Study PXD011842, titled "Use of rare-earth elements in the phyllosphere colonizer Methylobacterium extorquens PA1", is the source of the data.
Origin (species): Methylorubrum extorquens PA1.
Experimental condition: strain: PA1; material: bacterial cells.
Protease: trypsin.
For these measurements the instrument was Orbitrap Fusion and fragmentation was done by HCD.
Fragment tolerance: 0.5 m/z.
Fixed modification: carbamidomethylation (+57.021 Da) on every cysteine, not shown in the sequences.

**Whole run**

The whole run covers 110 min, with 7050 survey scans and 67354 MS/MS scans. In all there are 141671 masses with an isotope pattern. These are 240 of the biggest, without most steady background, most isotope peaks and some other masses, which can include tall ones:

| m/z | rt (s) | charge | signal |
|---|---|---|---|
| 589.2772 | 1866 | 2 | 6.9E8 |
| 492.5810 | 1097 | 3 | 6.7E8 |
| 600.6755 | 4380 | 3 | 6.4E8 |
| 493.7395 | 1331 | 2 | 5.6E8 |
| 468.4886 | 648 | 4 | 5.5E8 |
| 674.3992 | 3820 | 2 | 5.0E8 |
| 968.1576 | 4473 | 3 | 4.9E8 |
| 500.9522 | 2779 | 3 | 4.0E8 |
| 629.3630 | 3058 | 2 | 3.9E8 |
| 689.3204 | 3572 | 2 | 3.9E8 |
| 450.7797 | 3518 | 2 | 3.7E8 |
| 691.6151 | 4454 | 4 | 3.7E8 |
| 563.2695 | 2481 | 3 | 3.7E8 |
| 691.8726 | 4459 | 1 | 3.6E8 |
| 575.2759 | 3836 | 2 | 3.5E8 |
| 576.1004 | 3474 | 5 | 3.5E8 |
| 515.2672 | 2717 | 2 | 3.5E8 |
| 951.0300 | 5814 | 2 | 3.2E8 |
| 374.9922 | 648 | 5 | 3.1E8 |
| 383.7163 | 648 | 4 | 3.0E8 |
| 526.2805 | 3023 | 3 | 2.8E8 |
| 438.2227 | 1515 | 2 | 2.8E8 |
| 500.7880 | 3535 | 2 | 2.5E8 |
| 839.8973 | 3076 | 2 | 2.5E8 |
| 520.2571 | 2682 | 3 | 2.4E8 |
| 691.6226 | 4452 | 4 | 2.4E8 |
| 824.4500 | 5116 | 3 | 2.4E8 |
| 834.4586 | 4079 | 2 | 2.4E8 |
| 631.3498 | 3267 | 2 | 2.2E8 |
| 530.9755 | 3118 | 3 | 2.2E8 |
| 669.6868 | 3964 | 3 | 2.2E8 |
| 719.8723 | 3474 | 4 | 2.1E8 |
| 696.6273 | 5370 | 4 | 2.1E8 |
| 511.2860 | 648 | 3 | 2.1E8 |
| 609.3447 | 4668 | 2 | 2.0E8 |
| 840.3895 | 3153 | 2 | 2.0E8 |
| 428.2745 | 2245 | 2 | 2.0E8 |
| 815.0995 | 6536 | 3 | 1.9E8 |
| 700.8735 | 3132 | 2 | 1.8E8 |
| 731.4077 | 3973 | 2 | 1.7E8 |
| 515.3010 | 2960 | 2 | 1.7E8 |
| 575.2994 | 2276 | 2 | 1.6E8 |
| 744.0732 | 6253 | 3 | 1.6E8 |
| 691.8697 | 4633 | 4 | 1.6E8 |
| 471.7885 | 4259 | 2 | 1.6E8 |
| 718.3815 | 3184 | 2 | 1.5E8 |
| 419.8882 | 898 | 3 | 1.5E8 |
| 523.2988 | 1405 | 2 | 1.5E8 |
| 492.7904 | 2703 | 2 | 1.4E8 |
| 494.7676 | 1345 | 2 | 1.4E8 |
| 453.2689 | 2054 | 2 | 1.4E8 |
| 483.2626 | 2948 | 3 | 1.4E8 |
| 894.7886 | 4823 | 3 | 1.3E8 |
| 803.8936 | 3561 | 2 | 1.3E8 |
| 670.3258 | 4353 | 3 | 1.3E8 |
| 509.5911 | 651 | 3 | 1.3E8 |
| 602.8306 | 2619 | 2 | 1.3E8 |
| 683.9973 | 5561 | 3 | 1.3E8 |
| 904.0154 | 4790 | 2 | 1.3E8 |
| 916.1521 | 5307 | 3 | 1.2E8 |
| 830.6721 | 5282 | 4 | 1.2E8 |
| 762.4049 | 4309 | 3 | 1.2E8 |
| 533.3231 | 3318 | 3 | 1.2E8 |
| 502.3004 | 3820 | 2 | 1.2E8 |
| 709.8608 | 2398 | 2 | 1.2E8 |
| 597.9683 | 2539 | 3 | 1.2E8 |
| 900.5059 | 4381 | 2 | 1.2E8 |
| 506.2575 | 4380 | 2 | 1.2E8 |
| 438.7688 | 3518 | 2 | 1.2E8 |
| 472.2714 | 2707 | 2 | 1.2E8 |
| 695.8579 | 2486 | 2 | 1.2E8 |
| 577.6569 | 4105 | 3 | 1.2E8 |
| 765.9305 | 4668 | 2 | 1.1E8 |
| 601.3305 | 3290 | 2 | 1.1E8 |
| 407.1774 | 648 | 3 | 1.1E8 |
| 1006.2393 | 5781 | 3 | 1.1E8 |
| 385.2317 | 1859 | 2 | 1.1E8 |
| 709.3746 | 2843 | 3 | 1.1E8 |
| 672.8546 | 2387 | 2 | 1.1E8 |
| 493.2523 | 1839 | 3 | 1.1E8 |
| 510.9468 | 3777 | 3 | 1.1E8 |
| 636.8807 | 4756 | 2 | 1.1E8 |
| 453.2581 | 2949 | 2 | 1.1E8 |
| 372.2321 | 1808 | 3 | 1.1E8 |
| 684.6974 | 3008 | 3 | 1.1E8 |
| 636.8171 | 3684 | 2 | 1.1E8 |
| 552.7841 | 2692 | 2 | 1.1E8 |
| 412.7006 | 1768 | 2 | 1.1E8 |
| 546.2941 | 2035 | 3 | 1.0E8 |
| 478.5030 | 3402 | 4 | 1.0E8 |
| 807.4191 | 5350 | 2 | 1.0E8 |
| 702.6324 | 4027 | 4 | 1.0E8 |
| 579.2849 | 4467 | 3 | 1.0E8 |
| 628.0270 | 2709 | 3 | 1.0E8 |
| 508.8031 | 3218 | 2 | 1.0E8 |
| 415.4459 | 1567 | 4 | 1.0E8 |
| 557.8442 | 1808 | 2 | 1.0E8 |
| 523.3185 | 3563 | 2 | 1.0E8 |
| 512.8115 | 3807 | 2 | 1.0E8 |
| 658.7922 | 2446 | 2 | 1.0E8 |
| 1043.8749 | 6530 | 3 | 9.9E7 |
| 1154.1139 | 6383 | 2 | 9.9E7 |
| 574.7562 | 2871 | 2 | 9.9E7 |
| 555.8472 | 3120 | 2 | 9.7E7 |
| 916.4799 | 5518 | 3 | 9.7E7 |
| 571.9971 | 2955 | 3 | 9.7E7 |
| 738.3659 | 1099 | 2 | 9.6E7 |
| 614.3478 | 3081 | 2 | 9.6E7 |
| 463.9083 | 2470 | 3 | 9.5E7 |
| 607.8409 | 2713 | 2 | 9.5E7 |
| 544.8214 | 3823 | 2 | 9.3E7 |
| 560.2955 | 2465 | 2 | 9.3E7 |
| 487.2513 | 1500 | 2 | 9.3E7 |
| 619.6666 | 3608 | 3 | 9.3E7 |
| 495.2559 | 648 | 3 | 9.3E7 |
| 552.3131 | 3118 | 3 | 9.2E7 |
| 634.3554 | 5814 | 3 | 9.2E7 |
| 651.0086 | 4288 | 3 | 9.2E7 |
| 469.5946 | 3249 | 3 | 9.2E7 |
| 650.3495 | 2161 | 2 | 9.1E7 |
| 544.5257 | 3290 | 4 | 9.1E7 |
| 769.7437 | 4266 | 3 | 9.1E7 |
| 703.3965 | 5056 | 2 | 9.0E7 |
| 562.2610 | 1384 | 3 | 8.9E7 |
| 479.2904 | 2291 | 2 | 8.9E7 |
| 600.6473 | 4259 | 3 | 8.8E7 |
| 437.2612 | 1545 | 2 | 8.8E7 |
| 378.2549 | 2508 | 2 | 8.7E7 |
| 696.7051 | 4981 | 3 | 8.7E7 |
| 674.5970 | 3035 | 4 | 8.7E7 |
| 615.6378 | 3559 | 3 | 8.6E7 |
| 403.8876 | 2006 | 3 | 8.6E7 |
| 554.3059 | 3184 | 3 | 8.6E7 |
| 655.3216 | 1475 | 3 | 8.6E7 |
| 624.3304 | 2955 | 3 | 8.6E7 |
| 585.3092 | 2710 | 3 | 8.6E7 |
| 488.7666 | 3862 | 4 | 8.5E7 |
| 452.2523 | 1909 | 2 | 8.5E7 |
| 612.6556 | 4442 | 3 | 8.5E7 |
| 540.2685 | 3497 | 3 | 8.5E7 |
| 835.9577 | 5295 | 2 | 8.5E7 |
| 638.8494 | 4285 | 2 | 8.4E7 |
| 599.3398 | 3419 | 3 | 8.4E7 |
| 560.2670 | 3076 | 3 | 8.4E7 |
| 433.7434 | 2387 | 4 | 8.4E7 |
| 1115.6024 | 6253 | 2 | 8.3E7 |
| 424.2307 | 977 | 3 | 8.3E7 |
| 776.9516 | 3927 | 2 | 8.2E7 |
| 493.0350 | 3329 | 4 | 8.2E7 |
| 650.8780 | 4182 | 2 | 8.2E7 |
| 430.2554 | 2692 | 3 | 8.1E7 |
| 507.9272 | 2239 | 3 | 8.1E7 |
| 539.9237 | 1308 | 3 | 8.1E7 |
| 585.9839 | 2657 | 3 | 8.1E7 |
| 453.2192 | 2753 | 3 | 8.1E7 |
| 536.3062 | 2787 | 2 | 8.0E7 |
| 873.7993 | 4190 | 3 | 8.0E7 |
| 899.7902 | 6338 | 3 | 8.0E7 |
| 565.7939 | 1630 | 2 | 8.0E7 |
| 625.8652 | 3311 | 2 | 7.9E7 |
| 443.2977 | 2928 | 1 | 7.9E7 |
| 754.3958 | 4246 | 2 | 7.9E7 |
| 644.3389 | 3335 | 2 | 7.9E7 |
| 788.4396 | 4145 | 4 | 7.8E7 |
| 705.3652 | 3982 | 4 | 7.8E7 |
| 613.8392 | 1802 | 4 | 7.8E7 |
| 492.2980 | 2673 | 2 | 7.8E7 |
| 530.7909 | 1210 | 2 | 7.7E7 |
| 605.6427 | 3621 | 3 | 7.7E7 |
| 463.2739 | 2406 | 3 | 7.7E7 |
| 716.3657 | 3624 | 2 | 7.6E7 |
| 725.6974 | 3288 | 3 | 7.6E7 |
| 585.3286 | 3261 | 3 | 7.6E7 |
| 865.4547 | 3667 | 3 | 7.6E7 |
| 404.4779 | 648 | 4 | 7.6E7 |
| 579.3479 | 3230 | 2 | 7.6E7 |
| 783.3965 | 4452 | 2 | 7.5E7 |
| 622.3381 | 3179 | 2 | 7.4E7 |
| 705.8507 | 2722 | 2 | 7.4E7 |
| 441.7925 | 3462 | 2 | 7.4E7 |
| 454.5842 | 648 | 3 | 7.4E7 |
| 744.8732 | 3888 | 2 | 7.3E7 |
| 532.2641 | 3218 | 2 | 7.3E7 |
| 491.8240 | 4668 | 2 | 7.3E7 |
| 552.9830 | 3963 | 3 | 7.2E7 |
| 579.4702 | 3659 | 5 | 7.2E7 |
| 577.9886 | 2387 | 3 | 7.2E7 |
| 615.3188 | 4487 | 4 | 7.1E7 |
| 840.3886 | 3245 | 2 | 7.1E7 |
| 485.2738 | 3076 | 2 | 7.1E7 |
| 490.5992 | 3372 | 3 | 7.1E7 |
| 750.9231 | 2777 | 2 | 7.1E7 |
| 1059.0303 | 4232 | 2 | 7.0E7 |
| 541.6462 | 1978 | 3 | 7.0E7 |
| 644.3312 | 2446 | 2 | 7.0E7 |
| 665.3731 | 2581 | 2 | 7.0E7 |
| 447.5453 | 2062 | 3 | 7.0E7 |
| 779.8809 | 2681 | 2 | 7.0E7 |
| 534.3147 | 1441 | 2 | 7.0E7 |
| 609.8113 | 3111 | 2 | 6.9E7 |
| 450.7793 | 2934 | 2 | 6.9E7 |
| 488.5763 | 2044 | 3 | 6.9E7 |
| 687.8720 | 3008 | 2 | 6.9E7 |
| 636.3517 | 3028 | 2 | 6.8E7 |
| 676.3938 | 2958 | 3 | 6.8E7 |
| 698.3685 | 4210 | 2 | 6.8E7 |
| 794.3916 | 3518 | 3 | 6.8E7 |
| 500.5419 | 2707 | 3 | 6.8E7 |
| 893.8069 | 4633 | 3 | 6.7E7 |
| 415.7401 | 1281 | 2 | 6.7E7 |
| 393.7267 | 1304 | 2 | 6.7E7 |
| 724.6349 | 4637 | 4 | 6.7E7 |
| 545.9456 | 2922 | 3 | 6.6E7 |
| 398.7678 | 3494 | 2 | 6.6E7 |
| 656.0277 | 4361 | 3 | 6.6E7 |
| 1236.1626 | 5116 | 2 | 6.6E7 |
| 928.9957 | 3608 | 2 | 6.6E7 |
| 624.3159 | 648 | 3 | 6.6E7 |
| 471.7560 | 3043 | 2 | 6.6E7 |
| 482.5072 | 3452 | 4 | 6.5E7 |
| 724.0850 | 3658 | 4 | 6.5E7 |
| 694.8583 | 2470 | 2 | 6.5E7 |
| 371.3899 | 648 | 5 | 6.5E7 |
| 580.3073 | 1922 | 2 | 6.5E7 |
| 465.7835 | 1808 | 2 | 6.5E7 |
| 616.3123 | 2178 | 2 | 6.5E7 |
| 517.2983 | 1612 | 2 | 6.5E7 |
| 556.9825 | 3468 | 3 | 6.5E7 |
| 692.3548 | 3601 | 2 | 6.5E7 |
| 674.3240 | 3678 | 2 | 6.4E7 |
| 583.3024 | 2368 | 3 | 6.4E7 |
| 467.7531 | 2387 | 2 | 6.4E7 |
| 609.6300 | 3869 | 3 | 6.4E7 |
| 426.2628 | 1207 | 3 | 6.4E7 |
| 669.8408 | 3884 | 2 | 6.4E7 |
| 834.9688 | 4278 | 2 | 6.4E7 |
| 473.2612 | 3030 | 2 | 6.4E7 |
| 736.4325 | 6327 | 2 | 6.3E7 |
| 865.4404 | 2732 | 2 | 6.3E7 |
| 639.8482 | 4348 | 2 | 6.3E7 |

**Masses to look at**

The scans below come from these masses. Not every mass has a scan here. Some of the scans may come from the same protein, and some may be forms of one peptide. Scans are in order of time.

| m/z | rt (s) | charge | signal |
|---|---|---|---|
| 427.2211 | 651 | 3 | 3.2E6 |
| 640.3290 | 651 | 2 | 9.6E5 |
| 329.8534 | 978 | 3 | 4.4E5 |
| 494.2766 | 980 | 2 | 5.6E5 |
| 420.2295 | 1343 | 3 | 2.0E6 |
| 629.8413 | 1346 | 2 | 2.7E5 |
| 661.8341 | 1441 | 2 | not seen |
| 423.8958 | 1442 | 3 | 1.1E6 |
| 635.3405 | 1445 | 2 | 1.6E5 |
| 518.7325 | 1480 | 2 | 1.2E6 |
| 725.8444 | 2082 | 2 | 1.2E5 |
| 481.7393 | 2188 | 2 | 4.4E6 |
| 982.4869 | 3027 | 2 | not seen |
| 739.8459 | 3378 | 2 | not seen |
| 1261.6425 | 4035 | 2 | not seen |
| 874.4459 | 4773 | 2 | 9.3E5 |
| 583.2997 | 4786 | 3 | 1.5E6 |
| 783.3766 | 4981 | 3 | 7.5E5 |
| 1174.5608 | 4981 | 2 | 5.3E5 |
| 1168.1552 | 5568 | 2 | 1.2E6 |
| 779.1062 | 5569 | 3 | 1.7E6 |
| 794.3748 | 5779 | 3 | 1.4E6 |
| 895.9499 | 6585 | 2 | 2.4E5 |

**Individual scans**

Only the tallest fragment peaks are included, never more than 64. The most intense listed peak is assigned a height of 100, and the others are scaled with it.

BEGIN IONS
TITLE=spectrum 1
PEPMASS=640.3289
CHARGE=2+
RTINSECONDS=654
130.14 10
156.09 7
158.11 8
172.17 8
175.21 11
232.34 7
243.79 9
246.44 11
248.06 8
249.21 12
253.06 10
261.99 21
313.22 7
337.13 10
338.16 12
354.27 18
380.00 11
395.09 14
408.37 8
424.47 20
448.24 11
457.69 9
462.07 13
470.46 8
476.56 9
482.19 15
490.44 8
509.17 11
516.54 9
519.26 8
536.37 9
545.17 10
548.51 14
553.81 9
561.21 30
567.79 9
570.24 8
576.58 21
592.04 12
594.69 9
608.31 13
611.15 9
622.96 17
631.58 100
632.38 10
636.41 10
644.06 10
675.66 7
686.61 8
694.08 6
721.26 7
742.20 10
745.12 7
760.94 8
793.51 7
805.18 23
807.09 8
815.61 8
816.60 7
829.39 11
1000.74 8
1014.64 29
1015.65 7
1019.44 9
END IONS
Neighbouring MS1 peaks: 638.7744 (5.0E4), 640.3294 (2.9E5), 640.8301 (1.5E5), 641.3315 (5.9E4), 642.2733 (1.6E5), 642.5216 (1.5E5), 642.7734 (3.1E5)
What it could be:
1) QHAQALANAEAR (99%)
Identified fragments: y10 = 1014.64, y11++ = 576.58, b2-NH3 = 249.21, y1 = 175.21, y2 = 246.44, b4-NH3 = 448.24, b3 = 337.13, b5 = 536.37, y1-NH3 = 158.11, y8 = 815.61, b5-NH3 = 519.26, b2-H2O = 248.06, y8++ = 408.37, y10 iso1 = 1015.65

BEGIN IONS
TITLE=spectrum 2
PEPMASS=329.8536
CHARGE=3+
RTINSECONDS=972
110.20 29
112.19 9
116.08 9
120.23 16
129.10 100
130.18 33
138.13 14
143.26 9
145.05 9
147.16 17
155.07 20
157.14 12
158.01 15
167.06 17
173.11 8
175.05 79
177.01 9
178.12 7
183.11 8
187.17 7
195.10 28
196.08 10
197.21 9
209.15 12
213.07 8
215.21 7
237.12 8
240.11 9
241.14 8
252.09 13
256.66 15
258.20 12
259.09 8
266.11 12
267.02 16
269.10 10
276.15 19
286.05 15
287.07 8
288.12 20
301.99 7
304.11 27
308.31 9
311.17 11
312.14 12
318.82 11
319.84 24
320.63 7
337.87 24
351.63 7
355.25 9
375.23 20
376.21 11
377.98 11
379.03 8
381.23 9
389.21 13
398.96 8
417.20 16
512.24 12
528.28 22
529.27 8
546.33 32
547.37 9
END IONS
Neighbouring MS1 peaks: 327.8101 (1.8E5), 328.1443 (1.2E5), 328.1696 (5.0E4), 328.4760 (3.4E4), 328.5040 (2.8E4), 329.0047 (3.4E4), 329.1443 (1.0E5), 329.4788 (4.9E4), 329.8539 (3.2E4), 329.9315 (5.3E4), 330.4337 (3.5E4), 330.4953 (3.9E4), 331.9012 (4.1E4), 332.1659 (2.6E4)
What it could be:
1) EAIKEIER (98%)
Identified fragments: y1 = 175.05, y4 = 546.33, y2 = 304.11, y5++ = 337.87, y3 = 417.20, y4 iso1 = 547.37, b2-H2O = 183.11

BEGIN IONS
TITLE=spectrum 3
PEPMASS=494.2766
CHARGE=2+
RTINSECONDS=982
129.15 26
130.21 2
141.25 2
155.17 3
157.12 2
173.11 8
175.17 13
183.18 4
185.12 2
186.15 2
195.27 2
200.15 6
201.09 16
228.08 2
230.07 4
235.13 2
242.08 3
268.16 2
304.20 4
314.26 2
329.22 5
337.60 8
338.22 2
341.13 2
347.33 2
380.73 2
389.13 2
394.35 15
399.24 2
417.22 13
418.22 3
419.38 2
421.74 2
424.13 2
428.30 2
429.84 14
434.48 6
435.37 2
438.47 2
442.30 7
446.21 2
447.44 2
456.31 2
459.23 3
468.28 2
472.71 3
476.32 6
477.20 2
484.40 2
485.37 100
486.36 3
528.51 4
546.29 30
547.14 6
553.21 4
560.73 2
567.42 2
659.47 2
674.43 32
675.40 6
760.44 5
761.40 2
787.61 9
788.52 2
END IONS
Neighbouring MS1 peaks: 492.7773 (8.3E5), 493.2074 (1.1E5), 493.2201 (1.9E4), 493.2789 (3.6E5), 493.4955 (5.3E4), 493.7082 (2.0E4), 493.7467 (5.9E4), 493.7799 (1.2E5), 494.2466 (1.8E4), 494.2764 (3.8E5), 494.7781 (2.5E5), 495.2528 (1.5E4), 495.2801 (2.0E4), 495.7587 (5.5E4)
Same neutral mass as scan 2, at another charge and at about the same time. The peaks in common include scan 2's y1, y2, y3, y4 and y5++.
What it could be:
1) EAIKEIER (99%)
Identified fragments: p-H2O++ = 485.37, y5 = 674.43, y4 = 546.29, b2 = 201.09, y6++ = 394.35, y7++ = 429.84, y1 = 175.17, y3 = 417.22, y6 = 787.61, y5++ = 337.60, a2 = 173.11, b4 = 442.30, y4 iso1 = 547.14, y5 iso1 = 675.40, b2-H2O = 183.18, y2 = 304.20, y3 iso1 = 418.22, b3 = 314.26, y1-H2O = 157.12, y6 iso1 = 788.52

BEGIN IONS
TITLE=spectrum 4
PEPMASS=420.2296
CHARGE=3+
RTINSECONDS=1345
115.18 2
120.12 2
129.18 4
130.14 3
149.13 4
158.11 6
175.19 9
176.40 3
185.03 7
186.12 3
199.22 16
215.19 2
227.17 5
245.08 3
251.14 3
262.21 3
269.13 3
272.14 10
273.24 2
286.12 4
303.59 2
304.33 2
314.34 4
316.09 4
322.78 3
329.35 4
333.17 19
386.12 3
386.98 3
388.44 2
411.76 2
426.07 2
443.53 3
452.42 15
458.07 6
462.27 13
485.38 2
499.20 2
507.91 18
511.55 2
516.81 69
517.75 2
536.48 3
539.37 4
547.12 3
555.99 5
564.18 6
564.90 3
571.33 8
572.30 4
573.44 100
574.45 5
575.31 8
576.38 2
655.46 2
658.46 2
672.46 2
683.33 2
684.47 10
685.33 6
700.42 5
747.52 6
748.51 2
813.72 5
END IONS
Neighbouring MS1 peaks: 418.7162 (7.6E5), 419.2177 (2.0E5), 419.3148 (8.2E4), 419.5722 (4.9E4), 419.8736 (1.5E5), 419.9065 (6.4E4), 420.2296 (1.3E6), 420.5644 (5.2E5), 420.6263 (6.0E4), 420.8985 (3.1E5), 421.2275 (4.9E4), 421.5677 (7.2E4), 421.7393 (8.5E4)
What it could be:
1) IIERGDIEASR (99%)
Identified fragments: y10++ = 573.44, y9++ = 516.81, y3 = 333.17, y9-H2O++ = 507.91, a2 = 199.22, y8++ = 452.42, y4 = 462.27, b6 = 684.47, y1 = 175.19, y5 = 575.31, b6 iso1 = 685.33, b2 = 227.17, y2 = 262.21, y5 iso1 = 576.38

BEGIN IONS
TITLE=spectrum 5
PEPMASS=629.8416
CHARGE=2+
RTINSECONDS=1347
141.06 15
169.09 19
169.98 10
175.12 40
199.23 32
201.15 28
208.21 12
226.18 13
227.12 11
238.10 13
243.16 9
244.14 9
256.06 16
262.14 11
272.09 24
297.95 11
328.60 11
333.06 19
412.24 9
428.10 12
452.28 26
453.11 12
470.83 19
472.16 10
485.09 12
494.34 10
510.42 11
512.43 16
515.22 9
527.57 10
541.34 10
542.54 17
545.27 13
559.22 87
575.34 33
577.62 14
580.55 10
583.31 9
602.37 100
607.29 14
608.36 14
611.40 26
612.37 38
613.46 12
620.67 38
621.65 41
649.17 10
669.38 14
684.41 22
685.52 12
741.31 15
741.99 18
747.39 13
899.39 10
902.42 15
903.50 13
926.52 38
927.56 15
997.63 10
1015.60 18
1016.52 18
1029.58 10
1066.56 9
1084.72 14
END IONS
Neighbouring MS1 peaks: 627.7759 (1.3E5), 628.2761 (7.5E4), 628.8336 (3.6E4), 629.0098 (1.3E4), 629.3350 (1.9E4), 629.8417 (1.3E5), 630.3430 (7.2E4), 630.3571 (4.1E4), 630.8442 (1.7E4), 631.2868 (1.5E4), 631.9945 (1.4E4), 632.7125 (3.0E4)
Same neutral mass as scan 4, in a different charge state and at about the same time. Recurring here: scan 4's b6, y1, y2, y3, y5 and y8++.
What it could be:
1) IIERGDIEASR (99%)
Identified fragments: y1 = 175.12, b8 = 926.52, p-H2O++ = 620.67, y5 = 575.34, a2 = 199.23, y8++ = 452.28, b6 = 684.41, y3 = 333.06, b4 = 512.43, b8 iso1 = 927.56, b10 = 1084.72, y8 = 903.50, y7 = 747.39, b6 iso1 = 685.52, y2 = 262.14, b9 = 997.63, b4-H2O = 494.34, a5 = 541.34, b10-H2O = 1066.56

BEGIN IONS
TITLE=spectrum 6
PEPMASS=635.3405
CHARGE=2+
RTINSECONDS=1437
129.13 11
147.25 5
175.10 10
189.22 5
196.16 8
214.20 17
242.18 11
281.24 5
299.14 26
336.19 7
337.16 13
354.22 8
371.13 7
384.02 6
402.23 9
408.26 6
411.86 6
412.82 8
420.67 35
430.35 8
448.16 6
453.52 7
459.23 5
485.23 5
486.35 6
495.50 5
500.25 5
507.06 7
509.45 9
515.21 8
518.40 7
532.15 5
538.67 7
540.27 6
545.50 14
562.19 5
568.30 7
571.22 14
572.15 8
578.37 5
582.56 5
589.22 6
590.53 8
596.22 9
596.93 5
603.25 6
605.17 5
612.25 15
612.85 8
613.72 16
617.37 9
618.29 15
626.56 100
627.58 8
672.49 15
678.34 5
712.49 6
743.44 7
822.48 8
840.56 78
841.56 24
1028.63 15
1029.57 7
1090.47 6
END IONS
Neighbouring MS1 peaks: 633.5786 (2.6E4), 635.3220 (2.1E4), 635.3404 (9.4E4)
What it could be:
1) QLGMPATGRPGGK (99%)
Identified fragments: p-H2O++ = 626.56, y9 = 840.56, y9++ = 420.67, b3 = 299.14, y9 iso1 = 841.56, a2 = 214.20, y11 = 1028.63, y7 = 672.49, y6 or y12++ = 571.22, y7++ = 337.16, b2 = 242.18, y1-H2O = 129.13, a4 = 402.23, b5-H2O = 509.45, y9-H2O = 822.48, b4 = 430.35, y8 = 743.44, y11 iso1 = 1029.57, y10++ = 486.35, b3-H2O = 281.24, y1 = 147.25

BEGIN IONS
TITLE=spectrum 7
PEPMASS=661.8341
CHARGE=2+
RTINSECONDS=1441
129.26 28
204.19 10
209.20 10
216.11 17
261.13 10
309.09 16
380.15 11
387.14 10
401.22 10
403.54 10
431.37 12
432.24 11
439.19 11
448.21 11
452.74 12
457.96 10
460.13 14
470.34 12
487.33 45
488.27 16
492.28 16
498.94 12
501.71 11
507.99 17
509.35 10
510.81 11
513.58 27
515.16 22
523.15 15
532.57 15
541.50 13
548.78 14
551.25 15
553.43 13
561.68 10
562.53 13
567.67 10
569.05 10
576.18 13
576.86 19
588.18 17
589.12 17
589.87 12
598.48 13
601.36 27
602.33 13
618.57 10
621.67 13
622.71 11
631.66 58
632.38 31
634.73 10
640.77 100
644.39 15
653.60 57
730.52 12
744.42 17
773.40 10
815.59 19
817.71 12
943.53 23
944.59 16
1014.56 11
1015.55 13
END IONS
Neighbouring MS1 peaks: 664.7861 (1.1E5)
Against scan 1, the neutral mass is about 43.01 Da heavier. Recurring here: that scan's y8 and y10. Moved by the same mass: that scan's b3 to 380.15.
What it could be:
1) (carb)-QHAQALANAEAR (90%)
Identified fragments: y6 = 631.66, y9 = 943.53, y8 = 815.59, y10++ or b4 = 507.99, y7 = 744.42, y9 iso1 = 944.59, b2 = 309.09, a5 = 551.25, b3 = 380.15, y10 = 1014.56

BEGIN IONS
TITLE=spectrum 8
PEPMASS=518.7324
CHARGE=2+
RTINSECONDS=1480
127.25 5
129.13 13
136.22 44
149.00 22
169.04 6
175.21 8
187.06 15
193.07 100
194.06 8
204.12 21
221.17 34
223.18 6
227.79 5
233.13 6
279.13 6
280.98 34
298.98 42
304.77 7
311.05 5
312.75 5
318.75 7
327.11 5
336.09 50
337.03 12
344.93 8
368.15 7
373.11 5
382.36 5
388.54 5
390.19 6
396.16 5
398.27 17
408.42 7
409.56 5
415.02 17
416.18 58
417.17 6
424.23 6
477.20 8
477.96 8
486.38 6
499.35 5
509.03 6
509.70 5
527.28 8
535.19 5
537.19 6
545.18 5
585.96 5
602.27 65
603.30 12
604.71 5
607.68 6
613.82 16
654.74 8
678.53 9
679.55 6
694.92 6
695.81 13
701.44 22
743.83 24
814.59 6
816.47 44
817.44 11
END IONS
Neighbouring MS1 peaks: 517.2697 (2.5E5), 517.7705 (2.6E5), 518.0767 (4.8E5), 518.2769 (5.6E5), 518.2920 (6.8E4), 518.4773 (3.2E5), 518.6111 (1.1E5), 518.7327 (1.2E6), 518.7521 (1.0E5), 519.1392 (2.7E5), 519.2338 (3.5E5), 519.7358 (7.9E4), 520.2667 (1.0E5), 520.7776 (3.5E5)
What it could be:
1) GYDVGEPDGK (99%)
Identified fragments: a2 = 193.07, y6 = 602.27, y4 = 416.18, b3 = 336.09, y8 = 816.47, Imm-Y = 136.22, b2 = 221.17, y7 = 701.44, y2 = 204.12, y4-H2O = 398.27, y2-NH3 = 187.06, y1-H2O = 129.13, y6 iso1 = 603.30, y8 iso1 = 817.44, y5-H2O = 527.28, y5 = 545.18

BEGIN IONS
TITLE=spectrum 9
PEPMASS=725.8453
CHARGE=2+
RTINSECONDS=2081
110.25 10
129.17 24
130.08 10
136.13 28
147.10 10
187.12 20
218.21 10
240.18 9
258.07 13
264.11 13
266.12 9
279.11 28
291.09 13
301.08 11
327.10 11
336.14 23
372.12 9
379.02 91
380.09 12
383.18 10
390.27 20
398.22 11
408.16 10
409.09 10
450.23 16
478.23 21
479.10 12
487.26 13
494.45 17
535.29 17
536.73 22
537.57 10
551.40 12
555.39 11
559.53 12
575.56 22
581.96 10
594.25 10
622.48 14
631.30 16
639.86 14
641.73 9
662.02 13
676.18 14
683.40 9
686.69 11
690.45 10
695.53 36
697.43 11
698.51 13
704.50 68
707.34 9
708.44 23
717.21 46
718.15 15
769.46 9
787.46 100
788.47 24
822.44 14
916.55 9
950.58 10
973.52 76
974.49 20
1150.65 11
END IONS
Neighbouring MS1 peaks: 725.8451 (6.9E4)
What it could be:
1) (carb)-GYDVGEPDGKVGSK (85%)
Identified fragments: y8 = 787.46, b3 = 379.02, y10 = 973.52, p-H2O++ = 717.21, Imm-Y = 136.13, y1-H2O = 129.17, y8 iso1 = 788.47, b4 = 478.23, y4 = 390.27, y10 iso1 = 974.49, b5 = 535.29, a4 = 450.23, y10++ = 487.26, b2 = 264.11, y3 = 291.09, b3 iso1 = 380.09, y1 = 147.10, y7 = 690.45, y8-H2O = 769.46, y9 = 916.55

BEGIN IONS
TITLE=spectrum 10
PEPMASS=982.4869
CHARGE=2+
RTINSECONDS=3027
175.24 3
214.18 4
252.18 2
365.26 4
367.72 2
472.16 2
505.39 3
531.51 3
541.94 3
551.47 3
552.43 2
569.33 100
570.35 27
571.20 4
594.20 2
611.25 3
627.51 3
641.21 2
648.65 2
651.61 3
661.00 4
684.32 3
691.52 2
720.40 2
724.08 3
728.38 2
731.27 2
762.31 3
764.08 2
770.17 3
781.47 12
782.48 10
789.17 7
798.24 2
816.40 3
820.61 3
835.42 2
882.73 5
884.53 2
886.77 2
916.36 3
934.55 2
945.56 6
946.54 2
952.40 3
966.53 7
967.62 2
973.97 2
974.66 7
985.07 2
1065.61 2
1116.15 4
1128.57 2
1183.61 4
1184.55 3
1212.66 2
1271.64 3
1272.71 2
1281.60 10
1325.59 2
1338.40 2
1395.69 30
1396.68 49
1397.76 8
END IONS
What it could be:
1) GRPGVQADWPTDDPPLSR (90%)
Identified fragments: y5 = 569.33, b13 = 1395.69, y5 iso1 = 570.35, b8 = 781.47, y11-NH3 = 1281.60, y10 = 1183.61, b2 = 214.18, y1 = 175.24, y6 = 684.32, y10 iso1 = 1184.55, y5-H2O = 551.47

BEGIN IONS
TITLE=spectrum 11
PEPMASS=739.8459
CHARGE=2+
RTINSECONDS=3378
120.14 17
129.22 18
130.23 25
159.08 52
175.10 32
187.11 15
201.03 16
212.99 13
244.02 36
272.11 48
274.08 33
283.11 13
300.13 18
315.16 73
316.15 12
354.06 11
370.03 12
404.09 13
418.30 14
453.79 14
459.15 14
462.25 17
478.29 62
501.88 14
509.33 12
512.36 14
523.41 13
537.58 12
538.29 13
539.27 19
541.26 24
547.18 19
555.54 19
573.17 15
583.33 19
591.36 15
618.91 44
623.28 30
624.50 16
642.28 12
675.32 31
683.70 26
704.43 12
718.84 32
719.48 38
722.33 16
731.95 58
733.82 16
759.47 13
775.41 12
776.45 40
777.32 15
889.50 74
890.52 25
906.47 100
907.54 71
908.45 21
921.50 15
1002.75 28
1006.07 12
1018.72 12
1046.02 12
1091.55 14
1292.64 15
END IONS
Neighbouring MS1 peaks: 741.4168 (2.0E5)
What it could be:
1) WSNGQPWGYEVR (99%)
Identified fragments: y7 = 906.47, y7 iso1 = 907.54, b2 or y2 = 274.08, y1 = 175.10, y5 = 623.28, b5 = 573.17, y11 = 1292.64, y7++ = 453.79, y9 = 1091.55, b3-H2O = 370.03, a6 = 642.28

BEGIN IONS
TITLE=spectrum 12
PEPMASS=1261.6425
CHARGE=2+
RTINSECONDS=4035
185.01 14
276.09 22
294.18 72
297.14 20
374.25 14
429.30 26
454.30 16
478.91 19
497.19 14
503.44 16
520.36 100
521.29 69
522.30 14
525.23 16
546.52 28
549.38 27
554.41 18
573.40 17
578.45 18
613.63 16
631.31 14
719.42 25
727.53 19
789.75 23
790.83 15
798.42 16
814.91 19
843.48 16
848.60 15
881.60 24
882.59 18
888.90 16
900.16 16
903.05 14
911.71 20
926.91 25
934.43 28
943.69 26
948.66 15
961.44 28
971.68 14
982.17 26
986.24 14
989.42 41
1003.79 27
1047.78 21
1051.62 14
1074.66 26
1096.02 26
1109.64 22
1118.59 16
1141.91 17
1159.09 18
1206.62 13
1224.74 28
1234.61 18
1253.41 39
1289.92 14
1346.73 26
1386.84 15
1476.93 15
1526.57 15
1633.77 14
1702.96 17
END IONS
What it could be:
1) AATANIAYDDKVIELSQAQPEFK (90%)
Identified fragments: y4 = 520.36, y2 = 294.18, b10-NH3 = 989.42, y8 = 934.43, b5 = 429.30, b13 = 1346.73, y6 = 719.42, y18++ or y9 = 1047.78, b4-H2O = 297.14, b6-NH3 = 525.23, y5-NH3 = 631.31

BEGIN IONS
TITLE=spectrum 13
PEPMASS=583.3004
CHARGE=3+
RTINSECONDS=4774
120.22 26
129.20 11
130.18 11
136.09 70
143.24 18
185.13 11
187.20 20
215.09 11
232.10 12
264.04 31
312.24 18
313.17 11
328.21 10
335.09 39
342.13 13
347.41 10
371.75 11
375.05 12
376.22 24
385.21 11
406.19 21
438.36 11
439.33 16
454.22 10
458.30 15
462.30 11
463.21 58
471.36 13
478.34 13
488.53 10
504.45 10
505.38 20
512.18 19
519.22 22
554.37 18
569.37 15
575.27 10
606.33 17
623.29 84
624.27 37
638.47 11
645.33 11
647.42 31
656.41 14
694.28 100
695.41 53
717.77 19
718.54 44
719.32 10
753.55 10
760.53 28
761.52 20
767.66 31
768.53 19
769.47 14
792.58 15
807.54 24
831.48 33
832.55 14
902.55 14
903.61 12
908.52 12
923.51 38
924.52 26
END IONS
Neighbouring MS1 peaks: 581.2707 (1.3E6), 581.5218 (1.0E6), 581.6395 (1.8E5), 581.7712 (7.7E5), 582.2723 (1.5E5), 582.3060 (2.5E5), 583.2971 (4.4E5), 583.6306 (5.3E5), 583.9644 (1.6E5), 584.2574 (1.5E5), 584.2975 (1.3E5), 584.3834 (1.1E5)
What it could be:
1) MPLVQSLATLACSSNR (99%)
Identified fragments: y6 = 694.28, y5 = 623.29, y4 = 463.21, y6 iso1 = 695.41, b9-H2O = 923.51, y5 iso1 = 624.27, y14++ = 760.53, b9-H2O iso1 = 924.52, y3 = 376.22, y7 = 807.54, b11-H2O++ = 554.37, y5++ = 312.24, b5 = 569.37, b6 = 656.41, b3 = 342.13, b9++ = 471.36, y8 = 908.52, y4++ = 232.10, b9-H2O++ = 462.30

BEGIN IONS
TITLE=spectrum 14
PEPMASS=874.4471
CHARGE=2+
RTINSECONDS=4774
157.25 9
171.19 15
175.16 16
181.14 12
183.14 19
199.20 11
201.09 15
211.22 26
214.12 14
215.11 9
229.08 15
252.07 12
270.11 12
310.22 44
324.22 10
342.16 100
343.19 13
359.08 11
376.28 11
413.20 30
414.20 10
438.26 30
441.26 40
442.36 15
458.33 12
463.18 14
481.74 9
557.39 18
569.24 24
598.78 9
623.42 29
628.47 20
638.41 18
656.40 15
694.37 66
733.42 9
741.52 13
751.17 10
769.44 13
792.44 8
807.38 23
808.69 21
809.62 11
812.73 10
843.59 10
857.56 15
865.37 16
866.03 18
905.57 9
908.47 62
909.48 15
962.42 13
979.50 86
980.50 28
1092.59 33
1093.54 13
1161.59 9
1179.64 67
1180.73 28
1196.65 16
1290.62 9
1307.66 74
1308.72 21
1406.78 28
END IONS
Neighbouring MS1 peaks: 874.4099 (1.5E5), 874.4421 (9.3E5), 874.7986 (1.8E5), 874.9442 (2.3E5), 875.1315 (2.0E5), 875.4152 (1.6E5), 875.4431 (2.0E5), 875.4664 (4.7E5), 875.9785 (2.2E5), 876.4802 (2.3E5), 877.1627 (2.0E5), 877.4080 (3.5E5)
The same neutral mass as scan 13, at another charge and at about the same time. The peaks in common include scan 13's b5, b6, y3, y4, y5, y6, y7 and y8.
What it could be:
1) MPLVQSLATLACSSNR (99%)
Identified fragments: b3 = 342.16, y9 = 979.50, y12 = 1307.66, y11 = 1179.64, y6 = 694.37, y8 = 908.47, b4 = 441.26, y10 = 1092.59, a4 = 413.20, y5 = 623.42, y13 = 1406.78, y11 iso1 = 1180.73, y9 iso1 = 980.50, b2-H2O = 211.22, b5 = 569.24, y7 = 807.38, y12 iso1 = 1308.72, a6 = 628.47, b6-H2O = 638.41, p-H2O++ = 865.37, y1 = 175.16, b2 = 229.08, b4 iso1 = 442.36, y8 iso1 = 909.48, a2 = 201.09, b6 = 656.40, y4 = 463.18, a7 = 741.52, b7 = 769.44, y10 iso1 = 1093.54, y3 = 376.28, b3-H2O = 324.22, y11-H2O = 1161.59, y12-NH3 = 1290.62

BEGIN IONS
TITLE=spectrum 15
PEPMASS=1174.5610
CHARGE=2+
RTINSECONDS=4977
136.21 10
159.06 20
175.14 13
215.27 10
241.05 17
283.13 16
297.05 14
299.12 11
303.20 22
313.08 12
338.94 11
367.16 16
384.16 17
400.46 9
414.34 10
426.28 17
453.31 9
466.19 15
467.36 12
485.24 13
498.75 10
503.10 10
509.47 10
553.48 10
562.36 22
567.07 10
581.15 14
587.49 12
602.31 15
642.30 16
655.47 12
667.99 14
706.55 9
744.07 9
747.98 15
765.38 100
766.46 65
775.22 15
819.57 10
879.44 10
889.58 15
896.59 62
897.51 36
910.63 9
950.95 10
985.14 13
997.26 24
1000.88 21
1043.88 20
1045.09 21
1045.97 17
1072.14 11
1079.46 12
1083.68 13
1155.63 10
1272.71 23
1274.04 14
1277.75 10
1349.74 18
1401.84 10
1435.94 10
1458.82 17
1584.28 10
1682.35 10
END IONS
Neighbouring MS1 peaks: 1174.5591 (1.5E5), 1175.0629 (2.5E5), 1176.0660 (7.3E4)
What it could be:
1) LTGSWAGAFGQTQFMPTTYQR (99%)
Identified fragments: y6 = 765.38, y7 = 896.59, y7 iso1 = 897.51, y10 = 1272.71, y2 = 303.20, Imm-W = 159.06, y3 = 466.19, y1 = 175.14, b7-H2O = 655.47, b2 = 215.27, Imm-Y = 136.21, y7-NH3 = 879.44

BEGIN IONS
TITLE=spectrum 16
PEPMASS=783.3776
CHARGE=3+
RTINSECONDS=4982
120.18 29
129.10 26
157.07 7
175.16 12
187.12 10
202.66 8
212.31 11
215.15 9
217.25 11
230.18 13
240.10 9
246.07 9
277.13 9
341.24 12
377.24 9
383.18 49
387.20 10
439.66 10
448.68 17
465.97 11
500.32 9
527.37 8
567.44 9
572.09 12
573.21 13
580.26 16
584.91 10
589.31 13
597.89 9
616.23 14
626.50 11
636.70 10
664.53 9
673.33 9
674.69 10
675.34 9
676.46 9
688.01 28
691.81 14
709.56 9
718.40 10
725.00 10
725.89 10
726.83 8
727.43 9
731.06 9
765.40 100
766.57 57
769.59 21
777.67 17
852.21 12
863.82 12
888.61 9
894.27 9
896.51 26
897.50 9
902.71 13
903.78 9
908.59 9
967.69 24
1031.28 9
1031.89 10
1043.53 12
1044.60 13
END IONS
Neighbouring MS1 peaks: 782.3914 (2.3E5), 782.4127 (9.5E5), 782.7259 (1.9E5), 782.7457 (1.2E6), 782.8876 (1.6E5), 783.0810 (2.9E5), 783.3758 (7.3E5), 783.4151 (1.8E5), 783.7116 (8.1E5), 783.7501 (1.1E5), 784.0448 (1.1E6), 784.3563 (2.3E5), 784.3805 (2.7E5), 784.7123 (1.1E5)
The same neutral mass as scan 15, in a different charge state and at about the same time. Recurring here: that scan's b2, y1, y6 and y7.
What it could be:
1) LTGSWAGAFGQTQFMPTTYQR (99%)
Identified fragments: y6 = 765.40, y6 iso1 = 766.57, y6++ = 383.18, Imm-F = 120.18, y7 = 896.51, p-H2O+++ = 777.67, y16++ = 902.71, b12++ = 589.31, b4-H2O = 341.24, y8 = 1043.53, y1 = 175.16, a2 = 187.12, b7 = 673.33, y4 = 567.44, b2 = 215.15, y7 iso1 = 897.50, b5-H2O = 527.37, y1-H2O = 157.07

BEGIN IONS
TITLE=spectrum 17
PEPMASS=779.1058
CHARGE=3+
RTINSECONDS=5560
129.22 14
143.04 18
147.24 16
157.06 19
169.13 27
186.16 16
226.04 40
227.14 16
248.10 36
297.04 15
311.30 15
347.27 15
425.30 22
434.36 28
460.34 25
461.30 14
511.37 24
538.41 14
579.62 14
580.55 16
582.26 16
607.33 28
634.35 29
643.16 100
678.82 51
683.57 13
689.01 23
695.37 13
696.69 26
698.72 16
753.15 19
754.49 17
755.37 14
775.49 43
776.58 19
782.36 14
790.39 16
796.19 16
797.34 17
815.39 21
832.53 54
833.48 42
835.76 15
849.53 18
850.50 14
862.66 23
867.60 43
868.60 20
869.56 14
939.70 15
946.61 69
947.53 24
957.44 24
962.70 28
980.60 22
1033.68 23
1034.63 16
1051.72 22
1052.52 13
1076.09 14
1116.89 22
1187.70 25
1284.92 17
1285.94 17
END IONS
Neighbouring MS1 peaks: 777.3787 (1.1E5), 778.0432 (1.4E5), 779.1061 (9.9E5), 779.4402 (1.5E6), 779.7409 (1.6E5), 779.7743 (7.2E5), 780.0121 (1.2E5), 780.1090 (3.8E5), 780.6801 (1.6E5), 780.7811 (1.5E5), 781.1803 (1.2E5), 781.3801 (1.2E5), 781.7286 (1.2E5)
What it could be:
1) ALTGEGPAGIIAPAGINGPAFLVTK (99%)
Identified fragments: y13++ = 643.16, y9 = 946.61, y8 = 832.53, y14++ = 678.82, y7 = 775.49, b10 = 867.60, y2 = 248.10, y5 = 607.33, y4 = 460.34, y12 = 1187.70, y9 iso1 = 947.53, b6-H2O = 511.37, b12 = 1051.72, y11 = 1116.89, b11 = 980.60, b10 iso1 = 868.60, y7 iso1 = 776.58, b10-H2O = 849.53, y13 = 1284.92, b9 = 754.49, y1 = 147.24, y3 = 347.27, y1-H2O = 129.22, y23++ = 1076.09, b16++ = 695.37

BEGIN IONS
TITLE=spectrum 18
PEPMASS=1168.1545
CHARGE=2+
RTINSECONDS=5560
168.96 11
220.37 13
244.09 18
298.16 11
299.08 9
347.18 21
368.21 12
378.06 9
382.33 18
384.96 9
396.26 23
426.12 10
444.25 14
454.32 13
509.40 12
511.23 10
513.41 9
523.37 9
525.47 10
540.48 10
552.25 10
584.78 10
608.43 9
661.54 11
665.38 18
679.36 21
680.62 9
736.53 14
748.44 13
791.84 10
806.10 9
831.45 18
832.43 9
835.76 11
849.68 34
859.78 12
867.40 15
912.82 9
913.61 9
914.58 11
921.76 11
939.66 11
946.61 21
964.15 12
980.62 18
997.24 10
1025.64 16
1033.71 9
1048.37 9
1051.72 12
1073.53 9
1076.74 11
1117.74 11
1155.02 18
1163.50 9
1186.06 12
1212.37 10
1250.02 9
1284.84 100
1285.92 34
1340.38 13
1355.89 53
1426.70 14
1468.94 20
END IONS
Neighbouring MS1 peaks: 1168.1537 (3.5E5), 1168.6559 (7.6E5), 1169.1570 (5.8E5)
Same neutral mass as scan 17, in a different charge state and at about the same time. Recurring here: scan 17's b10, b11, b12, y3, y9 and y13.
What it could be:
1) ALTGEGPAGIIAPAGINGPAFLVTK (90%)
Identified fragments: y13 = 1284.84, y14 = 1355.89, y13 iso1 = 1285.92, b10-H2O = 849.68, y3 = 347.18, b8-H2O = 679.36, y9 = 946.61, y15 = 1468.94, b11 = 980.62, y22++ = 1025.64, b10 = 867.40, b9-H2O = 736.53, a5 = 444.25, b5-H2O = 454.32, b12 = 1051.72, y16++ = 791.84, y21++ = 997.24, b6-H2O = 511.23, b7-H2O = 608.43, b12-H2O = 1033.71

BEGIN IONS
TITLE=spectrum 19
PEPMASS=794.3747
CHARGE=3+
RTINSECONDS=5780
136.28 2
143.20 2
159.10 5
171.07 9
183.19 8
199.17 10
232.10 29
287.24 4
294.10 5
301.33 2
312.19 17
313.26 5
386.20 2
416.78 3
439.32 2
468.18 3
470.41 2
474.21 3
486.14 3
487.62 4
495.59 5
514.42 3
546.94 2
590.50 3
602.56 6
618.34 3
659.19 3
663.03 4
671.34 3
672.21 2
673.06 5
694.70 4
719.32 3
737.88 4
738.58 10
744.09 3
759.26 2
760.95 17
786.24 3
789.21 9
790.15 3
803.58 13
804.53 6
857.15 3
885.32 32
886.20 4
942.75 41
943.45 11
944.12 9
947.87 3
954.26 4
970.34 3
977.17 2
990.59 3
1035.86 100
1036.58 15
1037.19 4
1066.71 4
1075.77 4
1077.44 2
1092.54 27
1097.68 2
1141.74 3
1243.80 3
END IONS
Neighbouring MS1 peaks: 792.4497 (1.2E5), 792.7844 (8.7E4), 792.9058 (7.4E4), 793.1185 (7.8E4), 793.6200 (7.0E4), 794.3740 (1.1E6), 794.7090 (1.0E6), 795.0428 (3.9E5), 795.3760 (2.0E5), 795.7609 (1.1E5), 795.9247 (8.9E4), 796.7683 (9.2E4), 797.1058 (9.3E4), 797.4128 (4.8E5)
What it could be:
1) TPIWDYMSALVDEERVEDGR (99%)
Identified fragments: y17++ = 1035.86, y16++ = 942.75, y15++ = 885.32, y2 = 232.10, b3 = 312.19, y19+++ = 760.95, y14++ = 803.58, b2 = 199.17, a2 = 171.07, y10++ = 602.56, b3-H2O = 294.10, Imm-W = 159.10, b18++ = 1075.77, y13++ = 737.88

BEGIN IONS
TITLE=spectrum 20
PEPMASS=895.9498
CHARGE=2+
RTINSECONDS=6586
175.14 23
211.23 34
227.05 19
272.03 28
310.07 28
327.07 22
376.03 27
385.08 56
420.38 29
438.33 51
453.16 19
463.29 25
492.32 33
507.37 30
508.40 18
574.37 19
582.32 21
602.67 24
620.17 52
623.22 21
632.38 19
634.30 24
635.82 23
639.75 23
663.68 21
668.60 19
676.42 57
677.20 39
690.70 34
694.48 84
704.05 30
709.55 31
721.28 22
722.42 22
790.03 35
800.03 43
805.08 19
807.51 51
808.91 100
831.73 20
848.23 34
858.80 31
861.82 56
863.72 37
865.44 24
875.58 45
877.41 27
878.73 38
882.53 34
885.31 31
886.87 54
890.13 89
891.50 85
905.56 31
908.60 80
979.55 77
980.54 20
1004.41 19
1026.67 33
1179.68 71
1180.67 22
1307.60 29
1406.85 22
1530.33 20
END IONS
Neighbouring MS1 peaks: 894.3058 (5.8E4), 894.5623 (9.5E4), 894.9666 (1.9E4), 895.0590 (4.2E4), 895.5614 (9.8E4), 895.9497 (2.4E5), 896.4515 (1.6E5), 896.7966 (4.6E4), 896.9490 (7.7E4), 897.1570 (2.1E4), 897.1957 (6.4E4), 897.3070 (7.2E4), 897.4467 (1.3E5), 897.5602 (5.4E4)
Against scan 14, this peptide measures about 43.01 Da heavier. The peaks in common include scan 14's y5, y6, y7, y8, y9, y11, y12 and y13. Moved by the same mass: scan 14's b2 to 272.03, b3 to 385.08.
What it could be:
1) (carb)-MPLVQSLATLACSSNR (80%)
Identified fragments: y15++ = 808.91, y6 = 694.48, y8 = 908.60, y9 = 979.55, y11 = 1179.68, b3 = 385.08, p-H2O++ = 886.87, y7 = 807.51, y13++ = 704.05, y12 = 1307.60, b2 = 272.03, y4 = 463.29, b8-H2O = 865.44, b1 or y1 = 175.14, y13 = 1406.85, y11 iso1 = 1180.67, y5 = 623.22, y9 iso1 = 980.54

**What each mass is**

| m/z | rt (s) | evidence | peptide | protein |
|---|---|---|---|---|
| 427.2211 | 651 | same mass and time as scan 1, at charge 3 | QHAQALANAEAR | Lytic murein transglycosylase (A0A1S1P5H7) |
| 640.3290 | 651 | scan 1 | QHAQALANAEAR | Lytic murein transglycosylase (A0A1S1P5H7) |
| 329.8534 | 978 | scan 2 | EAIKEIER | Lytic murein transglycosylase (A0A1S1P5H7) |
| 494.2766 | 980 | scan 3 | EAIKEIER | Lytic murein transglycosylase (A0A1S1P5H7) |
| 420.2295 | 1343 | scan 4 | IIERGDIEASR | Lytic murein transglycosylase (A0A1S1P5H7) |
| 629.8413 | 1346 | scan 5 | IIERGDIEASR | Lytic murein transglycosylase (A0A1S1P5H7) |
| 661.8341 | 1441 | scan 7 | (carb)-QHAQALANAEAR | Lytic murein transglycosylase (A0A1S1P5H7) |
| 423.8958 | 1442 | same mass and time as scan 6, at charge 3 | QLGMPATGRPGGK | Lytic murein transglycosylase (A0A1S1P5H7) |
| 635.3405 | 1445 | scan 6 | QLGMPATGRPGGK | Lytic murein transglycosylase (A0A1S1P5H7) |
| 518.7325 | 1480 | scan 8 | GYDVGEPDGK | Lytic murein transglycosylase (A0A1S1P5H7) |
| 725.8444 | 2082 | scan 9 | (carb)-GYDVGEPDGKVGSK | Lytic murein transglycosylase (A0A1S1P5H7) |
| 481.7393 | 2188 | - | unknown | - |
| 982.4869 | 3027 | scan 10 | GRPGVQADWPTDDPPLSR | Lytic murein transglycosylase (A0A1S1P5H7) |
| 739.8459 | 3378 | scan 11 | WSNGQPWGYEVR | Lytic murein transglycosylase (A0A1S1P5H7) |
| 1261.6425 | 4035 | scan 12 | AATANIAYDDKVIELSQAQPEFK | Lytic murein transglycosylase (A0A1S1P5H7) |
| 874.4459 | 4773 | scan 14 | MPLVQSLATLACSSNR | Lytic murein transglycosylase (A0A1S1P5H7) |
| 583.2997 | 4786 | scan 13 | MPLVQSLATLACSSNR | Lytic murein transglycosylase (A0A1S1P5H7) |
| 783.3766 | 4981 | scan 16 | LTGSWAGAFGQTQFMPTTYQR | Lytic murein transglycosylase (A0A1S1P5H7) |
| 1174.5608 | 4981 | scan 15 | LTGSWAGAFGQTQFMPTTYQR | Lytic murein transglycosylase (A0A1S1P5H7) |
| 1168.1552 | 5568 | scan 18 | ALTGEGPAGIIAPAGINGPAFLVTK | Lytic murein transglycosylase (A0A1S1P5H7) |
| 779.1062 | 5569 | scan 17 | ALTGEGPAGIIAPAGINGPAFLVTK | Lytic murein transglycosylase (A0A1S1P5H7) |
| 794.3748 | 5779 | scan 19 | TPIWDYMSALVDEERVEDGR | Lytic murein transglycosylase (A0A1S1P5H7) |
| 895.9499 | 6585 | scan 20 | (carb)-MPLVQSLATLACSSNR (uncertain) | Lytic murein transglycosylase (A0A1S1P5H7), if the peptide is right |

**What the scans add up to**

- Scans 1, 2, 3, 4, 5, 6, 7, 8, 9, 10, 11, 12, 13, 14, 15, 16, 17, 18 and 19: 13 peptides of Lytic murein transglycosylase (BK022_13085, A0A1S1P5H7, Methylorubrum extorquens). These scans cover residues 51-93, 98-109, 134-149, 164-195, 228-239, 272-296, 323-340, 354-367 and 370-390 of its 398 residues. Scan 20 may belong here too.